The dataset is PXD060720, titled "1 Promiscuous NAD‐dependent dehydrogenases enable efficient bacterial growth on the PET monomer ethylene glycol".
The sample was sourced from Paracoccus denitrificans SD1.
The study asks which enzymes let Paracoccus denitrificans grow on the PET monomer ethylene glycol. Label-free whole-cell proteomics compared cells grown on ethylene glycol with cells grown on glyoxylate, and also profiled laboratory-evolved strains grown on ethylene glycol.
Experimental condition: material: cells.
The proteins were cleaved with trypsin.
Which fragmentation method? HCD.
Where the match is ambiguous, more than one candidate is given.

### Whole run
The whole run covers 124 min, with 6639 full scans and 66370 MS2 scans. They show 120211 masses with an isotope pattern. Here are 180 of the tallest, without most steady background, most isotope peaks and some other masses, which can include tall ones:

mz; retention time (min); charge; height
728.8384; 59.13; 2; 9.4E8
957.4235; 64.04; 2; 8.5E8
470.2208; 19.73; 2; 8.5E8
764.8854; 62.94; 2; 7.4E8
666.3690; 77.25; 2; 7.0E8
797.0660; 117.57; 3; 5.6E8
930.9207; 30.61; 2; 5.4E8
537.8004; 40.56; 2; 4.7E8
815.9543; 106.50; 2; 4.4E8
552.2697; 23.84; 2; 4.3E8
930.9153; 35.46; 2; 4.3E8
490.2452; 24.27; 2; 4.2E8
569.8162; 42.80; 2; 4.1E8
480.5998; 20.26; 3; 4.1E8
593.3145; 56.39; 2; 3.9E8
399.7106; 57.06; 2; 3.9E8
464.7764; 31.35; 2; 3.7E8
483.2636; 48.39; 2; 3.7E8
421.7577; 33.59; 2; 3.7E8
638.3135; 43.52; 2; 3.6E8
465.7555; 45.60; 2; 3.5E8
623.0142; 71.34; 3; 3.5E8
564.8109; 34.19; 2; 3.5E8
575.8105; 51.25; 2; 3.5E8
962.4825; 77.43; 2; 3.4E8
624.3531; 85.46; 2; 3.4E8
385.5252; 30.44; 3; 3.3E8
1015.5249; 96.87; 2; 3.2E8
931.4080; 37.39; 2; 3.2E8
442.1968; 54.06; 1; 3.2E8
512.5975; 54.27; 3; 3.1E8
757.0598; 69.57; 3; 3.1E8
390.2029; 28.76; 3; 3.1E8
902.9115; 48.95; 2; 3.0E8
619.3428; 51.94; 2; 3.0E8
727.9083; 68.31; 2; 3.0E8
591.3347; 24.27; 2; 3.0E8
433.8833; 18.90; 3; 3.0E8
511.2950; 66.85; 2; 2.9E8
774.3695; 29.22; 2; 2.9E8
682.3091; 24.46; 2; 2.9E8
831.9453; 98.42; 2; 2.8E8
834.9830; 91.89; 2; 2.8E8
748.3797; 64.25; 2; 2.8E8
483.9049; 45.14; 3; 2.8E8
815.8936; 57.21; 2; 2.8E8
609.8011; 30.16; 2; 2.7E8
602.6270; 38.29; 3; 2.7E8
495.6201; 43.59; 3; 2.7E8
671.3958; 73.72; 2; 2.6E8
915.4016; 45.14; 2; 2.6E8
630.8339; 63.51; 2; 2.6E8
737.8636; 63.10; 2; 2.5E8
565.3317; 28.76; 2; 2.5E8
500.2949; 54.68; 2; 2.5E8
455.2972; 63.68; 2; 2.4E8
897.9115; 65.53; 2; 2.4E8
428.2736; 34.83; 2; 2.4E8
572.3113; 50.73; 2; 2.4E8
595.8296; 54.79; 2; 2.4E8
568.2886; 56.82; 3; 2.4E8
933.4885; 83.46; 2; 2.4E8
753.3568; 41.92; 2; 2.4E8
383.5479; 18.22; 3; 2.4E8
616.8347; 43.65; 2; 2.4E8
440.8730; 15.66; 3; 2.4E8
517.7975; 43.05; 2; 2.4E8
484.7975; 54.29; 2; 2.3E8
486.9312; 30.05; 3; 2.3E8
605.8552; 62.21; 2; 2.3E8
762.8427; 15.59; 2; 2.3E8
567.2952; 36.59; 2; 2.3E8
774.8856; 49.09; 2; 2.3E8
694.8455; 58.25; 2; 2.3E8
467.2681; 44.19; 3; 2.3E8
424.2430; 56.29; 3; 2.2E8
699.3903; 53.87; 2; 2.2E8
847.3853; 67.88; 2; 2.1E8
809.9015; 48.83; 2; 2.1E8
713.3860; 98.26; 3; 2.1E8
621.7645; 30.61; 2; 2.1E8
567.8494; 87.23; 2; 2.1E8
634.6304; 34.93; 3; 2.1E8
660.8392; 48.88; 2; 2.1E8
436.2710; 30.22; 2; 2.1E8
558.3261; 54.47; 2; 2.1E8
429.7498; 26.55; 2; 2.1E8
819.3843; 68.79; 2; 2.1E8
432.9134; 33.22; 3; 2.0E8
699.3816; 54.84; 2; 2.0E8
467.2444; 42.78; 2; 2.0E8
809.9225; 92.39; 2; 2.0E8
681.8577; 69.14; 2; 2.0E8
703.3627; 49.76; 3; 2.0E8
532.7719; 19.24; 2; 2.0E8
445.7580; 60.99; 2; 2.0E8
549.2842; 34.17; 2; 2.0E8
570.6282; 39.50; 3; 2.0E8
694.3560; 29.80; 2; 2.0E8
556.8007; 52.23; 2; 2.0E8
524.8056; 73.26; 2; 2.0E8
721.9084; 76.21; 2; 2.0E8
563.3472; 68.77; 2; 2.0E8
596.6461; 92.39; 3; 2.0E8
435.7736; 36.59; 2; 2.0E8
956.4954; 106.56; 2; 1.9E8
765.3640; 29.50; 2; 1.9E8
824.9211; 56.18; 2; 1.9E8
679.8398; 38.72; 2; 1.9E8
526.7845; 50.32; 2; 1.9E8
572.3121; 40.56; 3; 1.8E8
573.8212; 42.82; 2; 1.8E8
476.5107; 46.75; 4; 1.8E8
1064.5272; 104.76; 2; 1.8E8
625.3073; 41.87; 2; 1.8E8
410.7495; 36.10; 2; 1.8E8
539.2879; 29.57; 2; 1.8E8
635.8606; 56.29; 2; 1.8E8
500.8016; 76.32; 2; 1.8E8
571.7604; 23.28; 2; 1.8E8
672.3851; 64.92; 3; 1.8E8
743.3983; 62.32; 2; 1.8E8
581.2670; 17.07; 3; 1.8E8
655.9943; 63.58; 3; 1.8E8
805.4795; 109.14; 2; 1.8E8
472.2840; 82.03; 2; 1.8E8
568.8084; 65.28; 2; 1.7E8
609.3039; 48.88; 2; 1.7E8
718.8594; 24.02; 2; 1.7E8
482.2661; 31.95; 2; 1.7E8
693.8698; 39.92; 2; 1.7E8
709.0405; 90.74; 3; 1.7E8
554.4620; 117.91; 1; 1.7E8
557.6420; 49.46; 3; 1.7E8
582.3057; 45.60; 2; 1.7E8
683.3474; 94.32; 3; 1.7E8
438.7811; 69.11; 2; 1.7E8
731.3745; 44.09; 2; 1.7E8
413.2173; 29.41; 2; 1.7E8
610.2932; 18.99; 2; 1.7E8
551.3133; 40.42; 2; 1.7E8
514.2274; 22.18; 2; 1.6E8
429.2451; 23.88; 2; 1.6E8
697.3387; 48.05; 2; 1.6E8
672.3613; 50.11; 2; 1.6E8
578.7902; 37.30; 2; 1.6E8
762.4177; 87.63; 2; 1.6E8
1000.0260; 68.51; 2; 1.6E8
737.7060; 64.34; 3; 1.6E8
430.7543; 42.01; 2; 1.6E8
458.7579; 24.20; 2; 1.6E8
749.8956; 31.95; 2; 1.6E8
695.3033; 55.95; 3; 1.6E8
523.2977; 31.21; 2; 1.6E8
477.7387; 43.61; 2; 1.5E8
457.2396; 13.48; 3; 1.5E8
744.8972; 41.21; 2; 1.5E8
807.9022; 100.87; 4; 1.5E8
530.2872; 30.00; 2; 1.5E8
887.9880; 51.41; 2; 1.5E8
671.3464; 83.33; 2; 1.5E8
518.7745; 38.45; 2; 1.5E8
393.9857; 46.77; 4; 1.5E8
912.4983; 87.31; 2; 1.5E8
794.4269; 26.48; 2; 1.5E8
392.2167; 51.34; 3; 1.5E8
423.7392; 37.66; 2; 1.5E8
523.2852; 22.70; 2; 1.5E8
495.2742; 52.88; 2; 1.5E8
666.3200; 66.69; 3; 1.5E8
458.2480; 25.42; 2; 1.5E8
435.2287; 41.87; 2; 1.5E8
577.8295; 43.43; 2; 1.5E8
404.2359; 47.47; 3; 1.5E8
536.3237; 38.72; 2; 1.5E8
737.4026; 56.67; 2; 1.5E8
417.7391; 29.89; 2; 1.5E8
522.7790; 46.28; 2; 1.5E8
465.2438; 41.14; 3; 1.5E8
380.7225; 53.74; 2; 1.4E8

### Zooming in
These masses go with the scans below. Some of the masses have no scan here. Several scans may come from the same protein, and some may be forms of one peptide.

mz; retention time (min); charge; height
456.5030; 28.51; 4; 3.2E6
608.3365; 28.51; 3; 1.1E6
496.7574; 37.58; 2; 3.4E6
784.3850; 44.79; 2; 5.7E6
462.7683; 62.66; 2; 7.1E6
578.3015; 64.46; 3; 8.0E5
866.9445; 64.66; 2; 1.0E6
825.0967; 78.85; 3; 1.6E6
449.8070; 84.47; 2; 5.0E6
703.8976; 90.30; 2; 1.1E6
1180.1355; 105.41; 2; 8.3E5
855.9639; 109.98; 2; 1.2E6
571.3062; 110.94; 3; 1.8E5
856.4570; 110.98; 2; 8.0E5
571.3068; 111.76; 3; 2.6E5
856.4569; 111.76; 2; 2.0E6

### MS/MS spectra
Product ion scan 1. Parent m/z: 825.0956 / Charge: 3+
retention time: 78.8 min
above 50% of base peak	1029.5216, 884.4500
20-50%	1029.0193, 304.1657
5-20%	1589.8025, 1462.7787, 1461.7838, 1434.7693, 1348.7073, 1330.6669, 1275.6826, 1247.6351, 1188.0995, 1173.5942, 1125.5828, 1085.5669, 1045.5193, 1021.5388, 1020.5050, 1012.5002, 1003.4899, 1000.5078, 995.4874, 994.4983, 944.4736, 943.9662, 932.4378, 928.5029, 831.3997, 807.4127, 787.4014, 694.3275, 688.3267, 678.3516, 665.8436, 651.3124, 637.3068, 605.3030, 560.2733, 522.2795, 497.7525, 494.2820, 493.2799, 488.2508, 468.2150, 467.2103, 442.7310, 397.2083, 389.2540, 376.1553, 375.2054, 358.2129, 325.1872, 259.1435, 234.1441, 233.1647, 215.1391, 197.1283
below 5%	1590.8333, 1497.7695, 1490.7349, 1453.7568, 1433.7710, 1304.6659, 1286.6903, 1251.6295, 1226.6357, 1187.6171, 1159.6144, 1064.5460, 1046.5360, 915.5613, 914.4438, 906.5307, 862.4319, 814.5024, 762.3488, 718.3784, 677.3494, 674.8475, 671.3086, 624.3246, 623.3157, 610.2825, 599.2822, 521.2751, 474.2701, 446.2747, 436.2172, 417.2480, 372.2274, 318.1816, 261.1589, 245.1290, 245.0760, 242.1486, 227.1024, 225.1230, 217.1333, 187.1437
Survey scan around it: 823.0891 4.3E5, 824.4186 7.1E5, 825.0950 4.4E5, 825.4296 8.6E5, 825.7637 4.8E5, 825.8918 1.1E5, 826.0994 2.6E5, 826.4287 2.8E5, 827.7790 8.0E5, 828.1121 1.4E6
Annotation: internal TL-CO = 187.1437 | internal PV = 197.1283 | internal TL = 215.1391 | internal PE = 227.1024 | internal FI-CO = 233.1647 | y2 = 234.1441 | internal LQ = 242.1486 | internal FI = 261.1589 | b3 = 304.1657 | internal GFI = 318.1816 | internal QPV = 325.1872 | internal GFIG = 375.2054 | a4 = 389.2540 | y3 = 397.2083 | b4 = 417.2480 | y7(2+) = 442.7310 | a5 = 446.2747 | b5 = 474.2701 | internal PVQY = 488.2508 | y8-H2O(2+) = 497.7525 | y4 = 560.2733 | y10-NH3(2+) = 605.3030 | b11(2+) = 624.3246 | internal PVQYY = 651.3124 | b12-H2O(2+) = 665.8436 | y5-NH3 = 671.3086 | b12(2+) = 674.8475 | y11(2+) = 678.3516 | y5 = 688.3267 | y6 = 787.4014 | y14(2+) = 862.4319 | y7 = 884.4500 | b8 = 906.5307 | y15(2+) = 943.9662 | y15(2+) isotope = 944.4736 | y8-H2O = 994.4983 | y8-NH3 = 995.4874 | y16(2+) = 1000.5078 | y8 = 1012.5002 | y17-NH3(2+) = 1020.5050 | b9 = 1021.5388 | y17(2+) = 1029.0193 | y17(2+) isotope = 1029.5216 | y18(2+) = 1085.5669 | y9 = 1125.5828 | y20(2+) = 1187.6171 | y10 = 1226.6357 | b11 = 1247.6351 | b12-H2O = 1330.6669 | b12 = 1348.7073 | a13 = 1433.7710 | a13 isotope = 1434.7693 | b13 = 1461.7838 | b13 isotope = 1462.7787 | b14 = 1589.8025
Leading candidate: VGFIGLYRDPETLQPVQYYSK (99%)
Protein: Uracil phosphoribosyltransferase (upp, A1B467)

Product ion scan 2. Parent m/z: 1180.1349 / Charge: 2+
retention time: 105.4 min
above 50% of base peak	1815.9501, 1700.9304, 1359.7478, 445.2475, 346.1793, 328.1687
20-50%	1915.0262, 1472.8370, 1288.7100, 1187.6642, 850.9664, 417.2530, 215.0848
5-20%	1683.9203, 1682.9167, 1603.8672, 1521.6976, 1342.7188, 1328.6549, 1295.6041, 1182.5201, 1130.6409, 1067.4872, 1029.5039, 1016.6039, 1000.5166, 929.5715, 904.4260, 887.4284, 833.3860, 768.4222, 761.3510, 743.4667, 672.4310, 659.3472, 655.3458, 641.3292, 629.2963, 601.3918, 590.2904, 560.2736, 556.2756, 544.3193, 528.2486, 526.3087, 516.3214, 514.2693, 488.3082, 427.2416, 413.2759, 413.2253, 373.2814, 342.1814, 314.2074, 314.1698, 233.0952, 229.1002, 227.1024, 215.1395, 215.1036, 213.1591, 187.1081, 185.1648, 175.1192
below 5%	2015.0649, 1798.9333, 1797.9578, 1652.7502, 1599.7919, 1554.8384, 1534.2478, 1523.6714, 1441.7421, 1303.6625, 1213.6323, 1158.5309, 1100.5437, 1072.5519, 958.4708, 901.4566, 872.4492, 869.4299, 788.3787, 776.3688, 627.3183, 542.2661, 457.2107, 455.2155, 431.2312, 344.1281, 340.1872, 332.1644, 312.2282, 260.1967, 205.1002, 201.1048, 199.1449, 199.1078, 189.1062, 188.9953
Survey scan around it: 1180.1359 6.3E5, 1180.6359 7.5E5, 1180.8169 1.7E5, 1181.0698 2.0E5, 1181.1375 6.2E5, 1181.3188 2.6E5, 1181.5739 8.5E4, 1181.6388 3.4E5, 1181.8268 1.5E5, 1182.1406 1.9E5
Annotation: internal IV-CO = 185.1648 | internal SV = 187.1081 | internal VV = 199.1449 | internal PM-CO = 201.1048 | a2 = 205.1002 | internal IV = 213.1591 | b2-H2O = 215.0848 | internal VD = 215.1036 | internal TI = 215.1395 | internal PM = 229.1002 | b2 = 233.0952 | y2 = 260.1967 | internal IVV = 312.2282 | internal VVD = 314.1698 | internal TIV = 314.2074 | b3-H2O = 328.1687 | internal DPM = 344.1281 | b3 = 346.1793 | y3 = 373.2814 | internal TIVV = 413.2759 | a4 = 417.2530 | b4-H2O = 427.2416 | b4 = 445.2475 | internal DPML = 457.2107 | y4 = 488.3082 | internal PMLAT = 514.2693 | a5 = 516.3214 | b5-H2O = 526.3087 | b5 = 544.3193 | y5 = 601.3918 | b6-H2O = 641.3292 | b6 = 659.3472 | y6 = 672.4310 | y7 = 743.4667 | y17(2+) = 850.9664 | b8-H2O = 869.4299 | b8 = 887.4284 | y9 = 929.5715 | b9 = 1000.5166 | y10 = 1016.6039 | y11 = 1130.6409 | y12 = 1187.6642 | y13 = 1288.7100 | y14-NH3 = 1342.7188 | y14 = 1359.7478 | y15 = 1472.8370 | y16 = 1603.8672 | y17-H2O = 1682.9167 | y17-H2O isotope = 1683.9203 | y17 = 1700.9304 | y18-H2O = 1797.9578 | y18-NH3 = 1798.9333 | y18 = 1815.9501 | y19 = 1915.0262
Leading candidate: MTIVVDPMLATGNSSVAAIDLLK (99%)
Protein: Uracil phosphoribosyltransferase (upp, A1B467)

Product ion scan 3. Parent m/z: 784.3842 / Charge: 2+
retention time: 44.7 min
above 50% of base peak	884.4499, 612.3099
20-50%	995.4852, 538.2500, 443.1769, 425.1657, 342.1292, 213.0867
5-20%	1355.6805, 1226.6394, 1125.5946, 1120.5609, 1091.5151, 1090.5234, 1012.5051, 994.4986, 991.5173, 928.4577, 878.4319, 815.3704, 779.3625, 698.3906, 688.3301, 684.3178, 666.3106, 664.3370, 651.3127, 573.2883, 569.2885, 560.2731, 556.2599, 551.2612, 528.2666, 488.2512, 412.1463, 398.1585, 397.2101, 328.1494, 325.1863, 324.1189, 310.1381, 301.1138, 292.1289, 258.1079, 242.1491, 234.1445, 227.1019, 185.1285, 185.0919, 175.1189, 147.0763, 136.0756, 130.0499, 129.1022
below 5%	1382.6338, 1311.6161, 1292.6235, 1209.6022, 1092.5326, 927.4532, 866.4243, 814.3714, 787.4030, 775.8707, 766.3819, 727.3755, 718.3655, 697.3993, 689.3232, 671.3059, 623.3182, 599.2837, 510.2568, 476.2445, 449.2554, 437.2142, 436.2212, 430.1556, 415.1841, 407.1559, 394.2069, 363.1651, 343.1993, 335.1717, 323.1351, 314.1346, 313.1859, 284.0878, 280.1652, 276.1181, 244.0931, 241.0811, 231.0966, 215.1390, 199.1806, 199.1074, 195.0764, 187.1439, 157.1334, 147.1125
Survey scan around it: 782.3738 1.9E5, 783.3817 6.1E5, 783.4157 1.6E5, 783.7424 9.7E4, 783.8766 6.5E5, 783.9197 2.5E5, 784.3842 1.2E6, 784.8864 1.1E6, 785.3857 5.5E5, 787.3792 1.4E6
Against scan 1, this peptide measures about 905.51 Da lighter. Shared peaks include scan 1's y3, y4, y5, y6, y7, y8, y9 and y10. Shifted by that mass: scan 1's b11 to 342.1292 (b3 here), b13 to 556.2599 (b5 here).
Annotation: y1-H2O = 129.1022 | Y immonium = 136.0756 | y1 = 147.1125 | a2 = 185.0919 | internal TL-CO = 187.1439 | b2-H2O = 195.0764 | internal PE-CO = 199.1074 | b2 = 213.0867 | internal TL = 215.1390 | internal PE = 227.1019 | internal ET = 231.0966 | y2 = 234.1445 | internal LQ = 242.1491 | internal QY = 292.1289 | internal PET-H2O = 310.1381 | a3 = 314.1346 | b3-H2O = 324.1189 | internal QPV = 325.1863 | internal PET = 328.1494 | b3 = 342.1292 | internal TLQ = 343.1993 | y6(2+) = 394.2069 | y3 = 397.2101 | a4 = 415.1841 | b4-H2O = 425.1657 | b4 = 443.1769 | internal PVQY = 488.2512 | a5 = 528.2666 | b5-H2O = 538.2500 | b5 = 556.2599 | y4 = 560.2731 | internal PETLQ = 569.2885 | internal PVQYY = 651.3127 | b6-H2O = 666.3106 | y5-NH3 = 671.3059 | b6 = 684.3178 | y5 = 688.3301 | precursor-NH3(2+) = 775.8707 | y6 = 787.4030 | y7 = 884.4499 | y8-H2O = 994.4986 | y8-NH3 = 995.4852 | y8 = 1012.5051 | y9 = 1125.5946 | y10 = 1226.6394 | y11 = 1355.6805
Leading candidate: DPETLQPVQYYSK (99%)
Protein: Uracil phosphoribosyltransferase (upp, A1B467)

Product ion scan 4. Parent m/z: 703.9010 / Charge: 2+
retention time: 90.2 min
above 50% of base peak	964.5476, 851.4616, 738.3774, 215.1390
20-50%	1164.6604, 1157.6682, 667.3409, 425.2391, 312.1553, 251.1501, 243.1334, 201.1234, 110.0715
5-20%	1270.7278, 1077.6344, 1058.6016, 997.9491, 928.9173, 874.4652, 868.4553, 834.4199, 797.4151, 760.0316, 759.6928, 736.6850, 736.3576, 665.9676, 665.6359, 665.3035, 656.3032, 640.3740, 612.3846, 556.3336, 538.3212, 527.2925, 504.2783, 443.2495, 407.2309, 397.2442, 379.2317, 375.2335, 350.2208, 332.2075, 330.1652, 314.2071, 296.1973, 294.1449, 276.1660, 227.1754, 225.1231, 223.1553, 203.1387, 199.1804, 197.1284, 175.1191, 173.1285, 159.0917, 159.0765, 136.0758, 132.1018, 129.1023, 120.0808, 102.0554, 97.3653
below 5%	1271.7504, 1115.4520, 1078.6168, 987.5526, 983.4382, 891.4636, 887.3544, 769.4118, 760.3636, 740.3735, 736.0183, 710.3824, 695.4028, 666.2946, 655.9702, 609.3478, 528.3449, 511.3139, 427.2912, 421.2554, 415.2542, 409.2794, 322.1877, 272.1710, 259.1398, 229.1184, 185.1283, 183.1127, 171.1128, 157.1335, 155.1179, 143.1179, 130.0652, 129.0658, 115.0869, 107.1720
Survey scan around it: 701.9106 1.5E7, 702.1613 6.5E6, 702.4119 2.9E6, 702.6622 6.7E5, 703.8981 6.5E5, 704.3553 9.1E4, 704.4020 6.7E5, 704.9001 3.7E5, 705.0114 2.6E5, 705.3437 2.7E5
Annotation: a1 = 102.0554 | Y immonium = 136.0758 | internal LA-CO = 157.1335 | internal IS-CO = 173.1285 | y1 = 175.1191 | internal IS-H2O = 183.1127 | internal LA = 185.1283 | internal LL-CO = 199.1804 | internal IS = 201.1234 | a2 = 215.1390 | b2-H2O = 225.1231 | internal LL = 227.1754 | internal EV = 229.1184 | b2 = 243.1334 | y2-NH3 = 259.1398 | y2 = 276.1660 | internal ISL-H2O = 296.1973 | b3-H2O = 312.1553 | internal ISL = 314.2071 | b3 = 330.1652 | y3 = 375.2335 | a4 = 415.2542 | b4-H2O = 425.2391 | internal ISLL = 427.2912 | b4 = 443.2495 | y4 = 504.2783 | b5-H2O = 538.3212 | b5 = 556.3336 | y5 = 667.3409 | y6 = 738.3774 | y7 = 851.4616 | y8 = 964.5476 | y9 = 1077.6344 | y10 = 1164.6604
Leading candidate: EISLLLAYEVTR (99%)
Protein: Uracil phosphoribosyltransferase (upp, A1B467)

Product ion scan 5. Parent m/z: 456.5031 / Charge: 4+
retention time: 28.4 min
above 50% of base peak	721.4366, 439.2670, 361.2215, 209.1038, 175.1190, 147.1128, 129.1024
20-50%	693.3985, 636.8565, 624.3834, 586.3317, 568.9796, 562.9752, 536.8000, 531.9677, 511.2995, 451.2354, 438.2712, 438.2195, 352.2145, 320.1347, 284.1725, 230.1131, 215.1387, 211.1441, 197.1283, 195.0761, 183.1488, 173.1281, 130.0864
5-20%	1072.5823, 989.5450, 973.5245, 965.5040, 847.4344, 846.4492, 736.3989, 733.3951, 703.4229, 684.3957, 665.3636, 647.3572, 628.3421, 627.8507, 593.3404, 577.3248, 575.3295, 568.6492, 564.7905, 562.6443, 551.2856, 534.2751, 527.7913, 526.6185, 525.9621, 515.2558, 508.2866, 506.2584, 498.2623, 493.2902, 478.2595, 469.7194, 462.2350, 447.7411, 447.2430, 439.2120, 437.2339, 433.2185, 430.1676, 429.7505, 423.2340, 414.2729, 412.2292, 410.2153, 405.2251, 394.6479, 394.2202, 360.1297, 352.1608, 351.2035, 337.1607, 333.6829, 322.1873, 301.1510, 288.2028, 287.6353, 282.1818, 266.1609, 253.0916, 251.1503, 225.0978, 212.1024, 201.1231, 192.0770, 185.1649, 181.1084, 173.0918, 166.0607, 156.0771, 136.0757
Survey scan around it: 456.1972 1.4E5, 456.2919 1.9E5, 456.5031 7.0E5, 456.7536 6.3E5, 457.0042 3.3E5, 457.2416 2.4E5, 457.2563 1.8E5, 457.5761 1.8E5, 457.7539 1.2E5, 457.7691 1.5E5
Annotation: y1-H2O = 129.1024 | y1-NH3 = 130.0864 | y1 = 147.1128 | b2-H2O = 212.1024 | b2 = 230.1131 | y2-H2O = 266.1609 | y2 = 284.1725 | b3 = 301.1510 | internal AHL = 322.1873 | internal QAH = 337.1607 | internal VDH = 352.1608 | y6(2+) = 361.2215 | y3-H2O = 394.2202 | y3 = 412.2292 | internal AHLT = 423.2340 | y7(2+) = 429.7505 | internal PLVQ = 438.2712 | y8-H2O(2+) = 478.2595 | y4-H2O = 493.2902 | y13(3+) = 508.2866 | y4 = 511.2995 | y9-H2O(2+) = 527.7913 | y14(3+) = 531.9677 | y9(2+) = 536.8000 | internal PLVQH = 575.3295 | y10-H2O(2+) = 577.3248 | y10(2+) = 586.3317 | y5 = 624.3834 | y11-H2O(2+) = 627.8507 | y11-NH3(2+) = 628.3421 | y11(2+) = 636.8565 | y12-H2O(2+) = 684.3957 | y12(2+) = 693.3985 | y6 = 721.4366 | b7-H2O = 733.3951 | b9 = 965.5040 | y8 = 973.5245 | y9 = 1072.5823
Leading candidate: TQAHLTVVDHPLVQHK (99%)
Protein: Uracil phosphoribosyltransferase (upp, A1B467)

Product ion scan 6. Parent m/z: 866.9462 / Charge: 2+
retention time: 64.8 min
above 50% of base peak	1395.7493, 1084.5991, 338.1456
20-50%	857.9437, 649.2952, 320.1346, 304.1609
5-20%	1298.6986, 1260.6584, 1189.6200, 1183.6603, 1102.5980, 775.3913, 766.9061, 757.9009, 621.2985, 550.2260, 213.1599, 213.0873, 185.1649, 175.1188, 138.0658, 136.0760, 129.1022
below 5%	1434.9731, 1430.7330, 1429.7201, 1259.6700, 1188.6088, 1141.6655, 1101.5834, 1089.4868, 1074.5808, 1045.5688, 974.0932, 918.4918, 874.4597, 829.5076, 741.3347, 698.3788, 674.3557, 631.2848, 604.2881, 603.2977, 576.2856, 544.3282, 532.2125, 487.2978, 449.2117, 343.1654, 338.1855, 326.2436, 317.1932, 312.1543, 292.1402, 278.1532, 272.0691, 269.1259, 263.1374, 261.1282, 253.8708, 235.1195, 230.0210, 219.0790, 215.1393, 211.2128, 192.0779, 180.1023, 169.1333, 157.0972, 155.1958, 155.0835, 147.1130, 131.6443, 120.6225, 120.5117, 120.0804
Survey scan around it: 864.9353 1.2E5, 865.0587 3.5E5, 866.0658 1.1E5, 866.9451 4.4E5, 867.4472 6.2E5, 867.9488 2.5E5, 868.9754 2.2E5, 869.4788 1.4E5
Annotation: y1 = 175.1188 | internal IV-CO = 185.1649 | internal PD = 213.0873 | internal IV = 213.1599 | internal HP = 235.1195 | y2 = 304.1609 | internal PDV = 312.1543 | b3-H2O = 320.1346 | b3 = 338.1456 | internal HPDV = 449.2117 | b5-H2O = 532.2125 | b5 = 550.2260 | a6 = 621.2985 | b6-H2O = 631.2848 | b6 = 649.2952 | y6 = 674.3557 | y13(2+) = 698.3788 | y14-H2O(2+) = 757.9009 | y14(2+) = 766.9061 | y7 = 775.3913 | precursor-H2O(2+) = 857.9437 | y8 = 874.4597 | y10 = 1084.5991 | y11 = 1183.6603 | y12 = 1298.6986 | y13 = 1395.7493 | b14 = 1429.7201 | b14 isotope = 1430.7330
Leading candidate: EAHPDVPIVTAALDER (99%)
Protein: Uracil phosphoribosyltransferase (upp, A1B467)

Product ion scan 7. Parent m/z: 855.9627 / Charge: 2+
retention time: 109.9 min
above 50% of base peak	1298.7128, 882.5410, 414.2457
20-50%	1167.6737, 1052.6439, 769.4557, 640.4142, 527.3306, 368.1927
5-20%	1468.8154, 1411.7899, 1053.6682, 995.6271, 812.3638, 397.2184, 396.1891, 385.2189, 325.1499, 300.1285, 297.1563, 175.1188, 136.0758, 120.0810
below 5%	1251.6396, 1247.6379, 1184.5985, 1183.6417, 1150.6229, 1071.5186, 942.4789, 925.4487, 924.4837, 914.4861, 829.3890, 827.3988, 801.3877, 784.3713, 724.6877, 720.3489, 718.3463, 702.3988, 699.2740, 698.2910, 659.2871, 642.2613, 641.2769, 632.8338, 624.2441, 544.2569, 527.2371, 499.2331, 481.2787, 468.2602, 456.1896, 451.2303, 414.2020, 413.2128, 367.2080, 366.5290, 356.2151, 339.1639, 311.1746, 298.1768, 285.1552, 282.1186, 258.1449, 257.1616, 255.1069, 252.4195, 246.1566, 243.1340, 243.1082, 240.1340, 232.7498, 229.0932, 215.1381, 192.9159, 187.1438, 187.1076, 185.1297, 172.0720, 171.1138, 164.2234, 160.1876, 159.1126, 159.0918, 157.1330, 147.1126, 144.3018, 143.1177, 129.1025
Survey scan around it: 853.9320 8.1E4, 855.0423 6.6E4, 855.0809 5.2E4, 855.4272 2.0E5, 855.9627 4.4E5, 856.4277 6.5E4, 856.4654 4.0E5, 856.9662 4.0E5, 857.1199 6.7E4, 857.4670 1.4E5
Annotation: internal GL-CO = 143.1177 | internal GL = 171.1138 | internal GN = 172.0720 | y1 = 175.1188 | internal LE-CO = 215.1381 | internal GNG = 229.0932 | internal PAA = 240.1340 | b3 = 243.1082 | internal LE = 243.1340 | y2 = 246.1566 | b4-H2O = 282.1186 | internal NGL = 285.1552 | b4 = 300.1285 | internal ILE = 356.2151 | a5 = 385.2189 | b5-NH3 = 396.1891 | y4-NH3 = 397.2184 | b5 = 413.2128 | y4 = 414.2457 | y5 = 527.3306 | b6 = 544.2569 | y6 = 640.4142 | b7-H2O = 641.2769 | b7-NH3 = 642.2613 | b7 = 659.2871 | b8-H2O = 698.2910 | b8-NH3 = 699.2740 | y7 = 769.4557 | a9 = 801.3877 | b9-NH3 = 812.3638 | b9 = 829.3890 | y8 = 882.5410 | b10-NH3 = 925.4487 | b10 = 942.4789 | y9 = 995.6271 | y10 = 1052.6439 | b11 = 1071.5186 | y11 = 1167.6737 | b12 = 1184.5985 | y12 = 1298.7128 | y13 = 1411.7899 | y14 = 1468.8154
Leading candidate: AGNGLMDGILELIPAAR (99%)
Protein: Uracil phosphoribosyltransferase (upp, A1B467)

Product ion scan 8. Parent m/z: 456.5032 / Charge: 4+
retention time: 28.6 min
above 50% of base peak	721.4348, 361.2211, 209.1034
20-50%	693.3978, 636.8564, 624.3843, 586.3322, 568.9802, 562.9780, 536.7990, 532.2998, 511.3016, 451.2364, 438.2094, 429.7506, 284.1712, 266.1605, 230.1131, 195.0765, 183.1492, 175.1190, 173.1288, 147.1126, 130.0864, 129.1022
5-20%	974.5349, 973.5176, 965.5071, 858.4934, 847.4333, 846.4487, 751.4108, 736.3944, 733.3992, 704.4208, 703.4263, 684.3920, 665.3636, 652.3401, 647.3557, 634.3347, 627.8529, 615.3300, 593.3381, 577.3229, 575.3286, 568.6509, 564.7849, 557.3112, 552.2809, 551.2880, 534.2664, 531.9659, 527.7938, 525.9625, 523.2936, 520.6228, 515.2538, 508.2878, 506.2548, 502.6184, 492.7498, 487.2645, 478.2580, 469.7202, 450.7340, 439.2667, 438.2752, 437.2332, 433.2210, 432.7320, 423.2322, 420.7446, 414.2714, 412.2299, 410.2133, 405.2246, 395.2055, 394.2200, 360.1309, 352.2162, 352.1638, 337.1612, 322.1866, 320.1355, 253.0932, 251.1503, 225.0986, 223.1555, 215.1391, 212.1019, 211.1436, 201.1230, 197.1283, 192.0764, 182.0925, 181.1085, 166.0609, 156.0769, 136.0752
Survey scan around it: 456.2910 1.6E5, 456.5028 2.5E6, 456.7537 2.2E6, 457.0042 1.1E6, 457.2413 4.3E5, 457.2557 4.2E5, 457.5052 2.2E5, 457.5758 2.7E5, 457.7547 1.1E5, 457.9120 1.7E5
Same precursor as scan 5 and at about the same time. The peaks in common include that scan's y7(2+), y8, y9(2+), y10(2+), y11(2+), y12(2+), y13(3+) and y14(3+).
Annotation: y1-H2O = 129.1022 | y1-NH3 = 130.0864 | y1 = 147.1126 | internal TV-CO = 173.1288 | internal AH-CO = 181.1085 | internal PL-CO = 183.1492 | internal LT-H2O = 197.1283 | internal TV = 201.1230 | internal AH = 209.1034 | internal PL = 211.1436 | b2-H2O = 212.1019 | internal LT = 215.1391 | internal HL-CO = 223.1555 | internal DH-CO = 225.0986 | b2 = 230.1131 | internal HL = 251.1503 | internal DH = 253.0932 | y2-H2O = 266.1605 | y2 = 284.1712 | internal AHL = 322.1866 | internal QAH = 337.1612 | internal VDH = 352.1638 | y6(2+) = 361.2211 | y3-H2O = 394.2200 | y3-NH3 = 395.2055 | a4 = 410.2133 | y3 = 412.2299 | internal AHLT = 423.2322 | y7(2+) = 429.7506 | b4 = 438.2094 | y8-H2O(2+) = 478.2580 | y8(2+) = 487.2645 | y13(3+) = 508.2878 | y4 = 511.3016 | y9-H2O(2+) = 527.7938 | y14(3+) = 531.9659 | y14(3+) isotope = 532.2998 | b5-NH3 = 534.2664 | y9(2+) = 536.7990 | b5 = 551.2880 | internal PLVQH = 575.3286 | y10-H2O(2+) = 577.3229 | y10(2+) = 586.3322 | y5 = 624.3843 | y11-H2O(2+) = 627.8529 | b6-H2O = 634.3347 | y11(2+) = 636.8564 | b6 = 652.3401 | y12-H2O(2+) = 684.3920 | y12(2+) = 693.3978 | y6 = 721.4348 | b7-H2O = 733.3992 | b7 = 751.4108 | y7 = 858.4934 | b9 = 965.5071 | y8 = 973.5176
Leading candidate: TQAHLTVVDHPLVQHK (99%)
Protein: Uracil phosphoribosyltransferase (upp, A1B467)

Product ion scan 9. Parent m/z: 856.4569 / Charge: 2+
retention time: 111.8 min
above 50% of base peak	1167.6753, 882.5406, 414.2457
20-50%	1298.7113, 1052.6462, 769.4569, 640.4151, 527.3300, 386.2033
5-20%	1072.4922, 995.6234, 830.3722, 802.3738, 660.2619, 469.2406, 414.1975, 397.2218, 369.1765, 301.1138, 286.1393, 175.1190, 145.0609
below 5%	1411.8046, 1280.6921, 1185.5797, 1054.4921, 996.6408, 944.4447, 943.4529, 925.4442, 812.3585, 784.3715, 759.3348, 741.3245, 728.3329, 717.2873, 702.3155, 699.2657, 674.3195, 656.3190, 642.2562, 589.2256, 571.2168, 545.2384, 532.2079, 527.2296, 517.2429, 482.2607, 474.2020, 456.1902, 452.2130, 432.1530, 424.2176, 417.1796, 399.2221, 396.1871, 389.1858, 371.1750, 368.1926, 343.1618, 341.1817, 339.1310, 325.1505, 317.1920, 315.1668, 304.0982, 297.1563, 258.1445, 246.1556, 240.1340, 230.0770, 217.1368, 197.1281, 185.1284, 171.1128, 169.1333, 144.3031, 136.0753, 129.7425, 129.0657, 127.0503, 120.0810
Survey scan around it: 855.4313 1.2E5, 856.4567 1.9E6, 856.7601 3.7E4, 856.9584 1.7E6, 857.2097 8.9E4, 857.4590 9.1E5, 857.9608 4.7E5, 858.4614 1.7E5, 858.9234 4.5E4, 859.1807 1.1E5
Against scan 7, the neutral mass is about 0.99 Da heavier. Shared peaks include scan 7's y6, y7, y8, y9, y10, y11, y12 and y13. Moved by the same mass: scan 7's b4 to 301.1138, b5 to 414.1975, b6 to 545.2384, b7 to 660.2619, b9 to 830.3722.
Annotation: b2 = 129.0657 | internal GL = 171.1128 | y1 = 175.1190 | internal GN(deam)G = 230.0770 | internal PAA = 240.1340 | y2 = 246.1556 | internal N(deam)GL = 286.1393 | b4 = 301.1138 | internal MDG = 304.0982 | y3 = 317.1920 | internal GN(deam)GL = 343.1618 | a5 = 386.2033 | b5-H2O = 396.1871 | y4-NH3 = 397.2218 | internal DGIL = 399.2221 | b5 = 414.1975 | y4 = 414.2457 | internal N(deam)GLM = 417.1796 | a6 = 517.2429 | b6-H2O = 527.2296 | y5 = 527.3300 | b6 = 545.2384 | y6 = 640.4151 | b7-H2O = 642.2562 | b7 = 660.2619 | b8 = 717.2873 | y7 = 769.4569 | a9 = 802.3738 | b9-H2O = 812.3585 | b9 = 830.3722 | y8 = 882.5406 | b10-H2O = 925.4442 | b10 = 943.4529 | y9 = 995.6234 | y10 = 1052.6462 | b11-H2O = 1054.4921 | b11 = 1072.4922 | y11 = 1167.6753 | b12 = 1185.5797 | y12-H2O = 1280.6921 | y12 = 1298.7113 | y13 = 1411.8046
Leading candidate: AGN(deam)GLMDGILELIPAAR (98%)
Protein: Uracil phosphoribosyltransferase (upp, A1B467)

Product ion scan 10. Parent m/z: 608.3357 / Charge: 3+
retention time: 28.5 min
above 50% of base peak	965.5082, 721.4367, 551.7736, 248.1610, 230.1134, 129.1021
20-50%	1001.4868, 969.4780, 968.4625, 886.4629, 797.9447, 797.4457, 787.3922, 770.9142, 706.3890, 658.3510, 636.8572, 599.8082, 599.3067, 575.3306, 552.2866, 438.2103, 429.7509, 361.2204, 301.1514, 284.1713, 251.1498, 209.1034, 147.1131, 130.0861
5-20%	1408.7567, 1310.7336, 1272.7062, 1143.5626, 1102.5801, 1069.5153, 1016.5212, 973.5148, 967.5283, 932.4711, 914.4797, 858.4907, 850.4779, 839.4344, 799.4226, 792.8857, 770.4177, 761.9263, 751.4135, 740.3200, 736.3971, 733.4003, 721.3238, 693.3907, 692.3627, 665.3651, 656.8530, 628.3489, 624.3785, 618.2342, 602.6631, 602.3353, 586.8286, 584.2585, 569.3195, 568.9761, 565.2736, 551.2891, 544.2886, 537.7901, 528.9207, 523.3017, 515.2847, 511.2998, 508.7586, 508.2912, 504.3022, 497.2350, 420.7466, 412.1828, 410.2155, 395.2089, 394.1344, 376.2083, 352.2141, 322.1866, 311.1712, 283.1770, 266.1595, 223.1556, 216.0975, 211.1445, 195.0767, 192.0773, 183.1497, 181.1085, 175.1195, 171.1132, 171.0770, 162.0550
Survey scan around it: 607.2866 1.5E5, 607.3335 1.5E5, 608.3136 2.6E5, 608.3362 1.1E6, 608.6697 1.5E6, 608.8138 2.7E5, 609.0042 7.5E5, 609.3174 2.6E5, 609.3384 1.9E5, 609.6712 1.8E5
Same neutral mass as scan 8, at another charge and at about the same time. The peaks in common include that scan's y6, y6(2+), y7, y7(2+), y8, y11(2+), y12(2+) and y13(3+).
Annotation: y1-H2O = 129.1021 | y1-NH3 = 130.0861 | y1 = 147.1131 | internal AH-CO = 181.1085 | internal PL-CO = 183.1497 | internal AH = 209.1034 | internal PL = 211.1445 | internal HL-CO = 223.1556 | b2 = 230.1134 | internal HL = 251.1498 | y2-H2O = 266.1595 | y2 = 284.1713 | b3 = 301.1514 | internal AHL = 322.1866 | y6(2+) = 361.2204 | b7(2+) = 376.2083 | y3-NH3 = 395.2089 | a4 = 410.2155 | y7(2+) = 429.7509 | b4 = 438.2103 | y13(3+) = 508.2912 | y4 = 511.2998 | a5 = 523.3017 | b5 = 551.2891 | internal PLVQH = 575.3306 | precursor-H2O(3+) = 602.3353 | precursor-NH3(3+) = 602.6631 | y5 = 624.3785 | y11-NH3(2+) = 628.3489 | y11(2+) = 636.8572 | b12(2+) = 656.8530 | y12(2+) = 693.3907 | b13(2+) = 706.3890 | y6 = 721.4367 | b7-H2O = 733.4003 | b7 = 751.4135 | y13(2+) = 761.9263 | b14(2+) = 770.4177 | b14(2+) isotope = 770.9142 | y14(2+) = 797.4457 | y14(2+) isotope = 797.9447 | b8 = 850.4779 | y7 = 858.4907 | b9 = 965.5082 | y8 = 973.5148 | y11 = 1272.7062
Leading candidate: TQAHLTVVDHPLVQHK (99%)
Protein: Uracil phosphoribosyltransferase (upp, A1B467)

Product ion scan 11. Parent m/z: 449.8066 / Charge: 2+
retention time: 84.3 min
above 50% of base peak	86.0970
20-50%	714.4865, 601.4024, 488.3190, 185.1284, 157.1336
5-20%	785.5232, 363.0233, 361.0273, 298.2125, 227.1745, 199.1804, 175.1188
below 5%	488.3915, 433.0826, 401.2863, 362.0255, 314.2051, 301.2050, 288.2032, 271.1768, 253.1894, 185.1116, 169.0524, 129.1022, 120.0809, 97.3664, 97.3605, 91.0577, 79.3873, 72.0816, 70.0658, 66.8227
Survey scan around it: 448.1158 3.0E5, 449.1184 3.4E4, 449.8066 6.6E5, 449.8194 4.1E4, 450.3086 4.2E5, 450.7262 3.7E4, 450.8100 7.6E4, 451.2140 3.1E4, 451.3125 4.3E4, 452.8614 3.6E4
Annotation: L/I immonium = 86.0970 | a2 = 157.1336 | y1 = 175.1188 | b2 = 185.1284 | internal LI-CO = 199.1804 | internal LI = 227.1745 | y2-NH3 = 271.1768 | y2 = 288.2032 | b3 = 298.2125 | y5(2+) = 301.2050 | internal LIS = 314.2051 | y3 = 401.2863 | y4 = 488.3190 | y5 = 601.4024 | y6 = 714.4865 | y7 = 785.5232
Leading candidate: LALISILR (99%)
Protein: Uracil phosphoribosyltransferase (upp, A1B467)

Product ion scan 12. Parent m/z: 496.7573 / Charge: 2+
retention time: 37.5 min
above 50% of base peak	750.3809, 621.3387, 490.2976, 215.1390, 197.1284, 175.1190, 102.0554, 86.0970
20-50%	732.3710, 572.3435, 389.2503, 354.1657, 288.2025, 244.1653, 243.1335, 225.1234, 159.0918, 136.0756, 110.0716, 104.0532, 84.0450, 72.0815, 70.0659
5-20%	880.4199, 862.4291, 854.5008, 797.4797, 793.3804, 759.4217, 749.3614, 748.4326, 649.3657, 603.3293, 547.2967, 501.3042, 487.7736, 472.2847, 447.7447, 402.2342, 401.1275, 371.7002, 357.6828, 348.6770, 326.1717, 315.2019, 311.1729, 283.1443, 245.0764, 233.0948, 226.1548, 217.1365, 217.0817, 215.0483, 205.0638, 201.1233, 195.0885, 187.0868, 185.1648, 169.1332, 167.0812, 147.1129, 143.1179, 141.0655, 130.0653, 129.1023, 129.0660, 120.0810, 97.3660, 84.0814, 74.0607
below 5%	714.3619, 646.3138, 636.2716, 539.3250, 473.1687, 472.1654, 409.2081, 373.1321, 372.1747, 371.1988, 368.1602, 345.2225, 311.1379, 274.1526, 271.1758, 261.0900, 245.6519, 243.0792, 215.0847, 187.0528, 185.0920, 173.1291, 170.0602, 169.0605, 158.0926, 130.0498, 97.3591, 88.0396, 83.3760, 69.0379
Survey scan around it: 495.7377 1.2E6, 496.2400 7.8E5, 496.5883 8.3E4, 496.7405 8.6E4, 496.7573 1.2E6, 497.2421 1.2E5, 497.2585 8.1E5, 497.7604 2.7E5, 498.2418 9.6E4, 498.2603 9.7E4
Annotation: T immonium = 74.0607 | E-H2O immonium = 84.0450 | L/I immonium = 86.0970 | a1 = 102.0554 | M immonium = 104.0532 | y1-NH3 = 158.0926 | y1 = 175.1190 | internal MT-H2O = 215.0847 | a2 = 215.1390 | b2-H2O = 225.1234 | internal MT = 233.0948 | internal EM-H2O = 243.0792 | b2 = 243.1335 | y4(2+) = 245.6519 | internal EM = 261.0900 | y2-NH3 = 271.1758 | y2 = 288.2025 | y5(2+) = 311.1729 | b3-H2O = 354.1657 | b3 = 372.1747 | y3 = 389.2503 | y4-H2O = 472.2847 | y4 = 490.2976 | y5-H2O = 603.3293 | y5 = 621.3387 | y6-H2O = 732.3710 | y6 = 750.3809
Leading candidate: ELEMTTIR (99%)
Protein: Uracil phosphoribosyltransferase (upp, A1B467)

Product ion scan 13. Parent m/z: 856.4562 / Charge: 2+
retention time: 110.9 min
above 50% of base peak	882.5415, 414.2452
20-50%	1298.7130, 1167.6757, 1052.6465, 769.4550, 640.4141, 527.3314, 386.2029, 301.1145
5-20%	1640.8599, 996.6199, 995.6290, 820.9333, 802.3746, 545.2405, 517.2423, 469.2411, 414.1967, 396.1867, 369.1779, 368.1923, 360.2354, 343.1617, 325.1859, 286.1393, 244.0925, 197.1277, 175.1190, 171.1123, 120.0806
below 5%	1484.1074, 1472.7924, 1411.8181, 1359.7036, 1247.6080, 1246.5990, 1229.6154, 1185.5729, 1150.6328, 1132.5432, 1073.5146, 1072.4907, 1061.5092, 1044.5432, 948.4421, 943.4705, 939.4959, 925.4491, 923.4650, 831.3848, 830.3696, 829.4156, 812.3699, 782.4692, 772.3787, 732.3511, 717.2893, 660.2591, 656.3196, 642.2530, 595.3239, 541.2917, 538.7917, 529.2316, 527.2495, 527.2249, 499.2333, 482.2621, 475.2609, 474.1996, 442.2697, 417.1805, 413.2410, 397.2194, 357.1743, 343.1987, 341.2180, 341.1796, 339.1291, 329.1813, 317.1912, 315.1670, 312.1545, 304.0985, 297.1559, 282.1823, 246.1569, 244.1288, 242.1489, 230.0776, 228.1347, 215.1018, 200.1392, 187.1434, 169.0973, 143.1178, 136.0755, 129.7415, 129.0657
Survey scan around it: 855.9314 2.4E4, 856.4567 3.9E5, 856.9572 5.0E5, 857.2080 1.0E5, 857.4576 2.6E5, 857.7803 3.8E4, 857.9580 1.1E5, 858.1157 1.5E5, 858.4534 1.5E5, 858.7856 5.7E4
Same precursor as scan 9. Recurring here: that scan's y6, y7, y8, y9, y10, y11, y12 and y13.
Annotation: b2 = 129.0657 | internal GL-CO = 143.1178 | internal PA = 169.0973 | internal GL = 171.1123 | y1 = 175.1190 | internal GN(deam)G = 230.0776 | b3 = 244.0925 | y2 = 246.1569 | internal IPA = 282.1823 | internal N(deam)GL = 286.1393 | b4 = 301.1145 | internal MDG = 304.0985 | y3 = 317.1912 | internal GN(deam)GL = 343.1617 | a5 = 386.2029 | b5-H2O = 396.1867 | y4-NH3 = 397.2194 | internal GILE = 413.2410 | b5 = 414.1967 | y4 = 414.2452 | internal N(deam)GLM = 417.1805 | a6 = 517.2423 | b6-H2O = 527.2249 | y5 = 527.3314 | b6 = 545.2405 | y6 = 640.4141 | b7-H2O = 642.2530 | b7 = 660.2591 | b8 = 717.2893 | y7 = 769.4550 | a9 = 802.3746 | b9-H2O = 812.3699 | y16(2+) = 820.9333 | b9 = 830.3696 | y8 = 882.5415 | b10-H2O = 925.4491 | b10 = 943.4705 | y9 = 995.6290 | y10 = 1052.6465 | b11 = 1072.4907 | y11-NH3 = 1150.6328 | y11 = 1167.6757 | b12 = 1185.5729 | y12 = 1298.7130 | y13 = 1411.8181 | y16 = 1640.8599
Leading candidate: AGN(deam)GLMDGILELIPAAR (99%)
Protein: Uracil phosphoribosyltransferase (upp, A1B467)

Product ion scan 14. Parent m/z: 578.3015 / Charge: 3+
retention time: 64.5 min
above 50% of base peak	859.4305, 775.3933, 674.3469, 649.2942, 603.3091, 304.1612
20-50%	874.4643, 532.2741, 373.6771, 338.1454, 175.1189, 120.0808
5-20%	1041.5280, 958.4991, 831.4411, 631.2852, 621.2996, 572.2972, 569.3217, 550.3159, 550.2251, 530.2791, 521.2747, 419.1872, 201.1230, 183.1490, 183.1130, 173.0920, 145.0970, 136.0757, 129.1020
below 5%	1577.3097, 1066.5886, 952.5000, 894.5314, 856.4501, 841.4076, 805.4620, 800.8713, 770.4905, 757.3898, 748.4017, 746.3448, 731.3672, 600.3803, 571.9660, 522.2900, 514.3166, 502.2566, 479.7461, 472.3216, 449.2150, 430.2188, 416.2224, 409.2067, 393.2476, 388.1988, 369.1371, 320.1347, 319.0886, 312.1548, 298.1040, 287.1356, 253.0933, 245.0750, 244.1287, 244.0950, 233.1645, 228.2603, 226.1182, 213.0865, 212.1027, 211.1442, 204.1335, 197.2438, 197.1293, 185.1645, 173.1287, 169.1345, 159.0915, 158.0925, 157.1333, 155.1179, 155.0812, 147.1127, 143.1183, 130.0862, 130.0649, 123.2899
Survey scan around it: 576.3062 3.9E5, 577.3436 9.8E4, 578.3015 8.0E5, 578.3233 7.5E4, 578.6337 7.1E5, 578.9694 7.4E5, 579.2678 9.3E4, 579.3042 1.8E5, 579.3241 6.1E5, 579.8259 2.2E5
The same neutral mass as scan 6, at another charge and at about the same time. The peaks in common include scan 6's b3, b5, b6, y1, y2, y6, y7 and y8.
Annotation: y1-NH3 = 158.0925 | internal VP-CO = 169.1345 | a2 = 173.0920 | internal VT-CO = 173.1287 | y1 = 175.1189 | internal VT-H2O = 183.1130 | internal PI-CO = 183.1490 | internal VP = 197.1293 | internal VT = 201.1230 | internal PI = 211.1442 | internal PD = 213.0865 | internal TAA-H2O = 226.1182 | internal TAA = 244.1287 | internal DE = 245.0750 | y2-NH3 = 287.1356 | y2 = 304.1612 | internal PDV = 312.1548 | b3-H2O = 320.1347 | b3 = 338.1454 | b7(2+) = 373.6771 | y7(2+) = 388.1988 | internal PDVP = 409.2067 | y3 = 419.1872 | b8(2+) = 430.2188 | internal HPDV = 449.2150 | b10-H2O(2+) = 521.2747 | internal PDVPI = 522.2900 | b10(2+) = 530.2791 | y4 = 532.2741 | b5 = 550.2251 | precursor-H2O(3+) = 572.2972 | y5 = 603.3091 | a6 = 621.2996 | b6-H2O = 631.2852 | b6 = 649.2942 | y6 = 674.3469 | b7 = 746.3448 | y7-H2O = 757.3898 | y7 = 775.3933 | a8 = 831.4411 | y8-H2O = 856.4501 | b8 = 859.4305 | y8 = 874.4643 | b9 = 958.4991 | b10-H2O = 1041.5280 | y10-H2O = 1066.5886
Leading candidate: EAHPDVPIVTAALDER (99%)
Protein: Uracil phosphoribosyltransferase (upp, A1B467)

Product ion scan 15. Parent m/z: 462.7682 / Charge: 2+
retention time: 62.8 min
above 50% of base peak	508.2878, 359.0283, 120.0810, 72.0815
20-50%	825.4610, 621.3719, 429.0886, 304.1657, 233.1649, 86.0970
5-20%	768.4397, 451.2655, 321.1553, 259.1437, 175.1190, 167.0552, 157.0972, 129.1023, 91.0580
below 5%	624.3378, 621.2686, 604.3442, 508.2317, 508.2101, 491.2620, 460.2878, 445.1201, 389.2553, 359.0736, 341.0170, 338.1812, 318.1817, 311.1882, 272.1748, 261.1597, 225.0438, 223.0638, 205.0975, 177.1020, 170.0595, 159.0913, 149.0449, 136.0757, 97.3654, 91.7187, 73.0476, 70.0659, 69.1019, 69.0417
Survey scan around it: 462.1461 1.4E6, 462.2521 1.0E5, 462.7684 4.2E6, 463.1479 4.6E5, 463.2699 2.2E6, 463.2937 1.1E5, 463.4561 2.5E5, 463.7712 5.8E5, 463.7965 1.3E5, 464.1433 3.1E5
Annotation: V immonium = 72.0815 | L/I immonium = 86.0970 | F immonium = 120.0810 | a2 = 129.1023 | Y immonium = 136.0757 | b2 = 157.0972 | y1 = 175.1190 | internal GF-CO = 177.1020 | internal GF = 205.0975 | internal FI-CO = 233.1649 | internal FI = 261.1597 | b3 = 304.1657 | y5(2+) = 311.1882 | internal GFI = 318.1817 | y2-NH3 = 321.1553 | y2 = 338.1812 | y3 = 451.2655 | y4-NH3 = 491.2620 | y4 = 508.2878 | y5-NH3 = 604.3442 | y5 = 621.3719 | y6 = 768.4397 | y7 = 825.4610
Leading candidate: VGFIGLYR (99%)
Protein: Uracil phosphoribosyltransferase (upp, A1B467)

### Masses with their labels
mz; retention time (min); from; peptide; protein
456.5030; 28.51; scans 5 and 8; TQAHLTVVDHPLVQHK; upp
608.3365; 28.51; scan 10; TQAHLTVVDHPLVQHK; upp
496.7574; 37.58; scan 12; ELEMTTIR; upp
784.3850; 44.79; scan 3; DPETLQPVQYYSK; upp
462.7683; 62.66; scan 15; VGFIGLYR; upp
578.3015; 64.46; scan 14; EAHPDVPIVTAALDER; upp
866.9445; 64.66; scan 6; EAHPDVPIVTAALDER; upp
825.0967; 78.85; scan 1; VGFIGLYRDPETLQPVQYYSK; upp
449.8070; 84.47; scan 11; LALISILR; upp
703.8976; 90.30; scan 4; EISLLLAYEVTR; upp
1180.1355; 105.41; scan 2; MTIVVDPMLATGNSSVAAIDLLK; upp
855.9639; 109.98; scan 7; AGNGLMDGILELIPAAR; upp
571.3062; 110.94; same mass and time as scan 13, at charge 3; AGN(deam)GLMDGILELIPAAR; upp
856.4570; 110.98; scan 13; AGN(deam)GLMDGILELIPAAR; upp
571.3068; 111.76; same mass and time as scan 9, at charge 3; AGN(deam)GLMDGILELIPAAR; upp
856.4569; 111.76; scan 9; AGN(deam)GLMDGILELIPAAR; upp

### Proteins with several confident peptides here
- Scans 1, 2, 3, 4, 5, 6, 7, 8, 9, 10, 11, 12, 13, 14 and 15: 10 peptides of Uracil phosphoribosyltransferase (upp, A1B467). These scans cover residues 2-17, 37-56, 74-119, 128-150 and 174-189 of its 211 residues.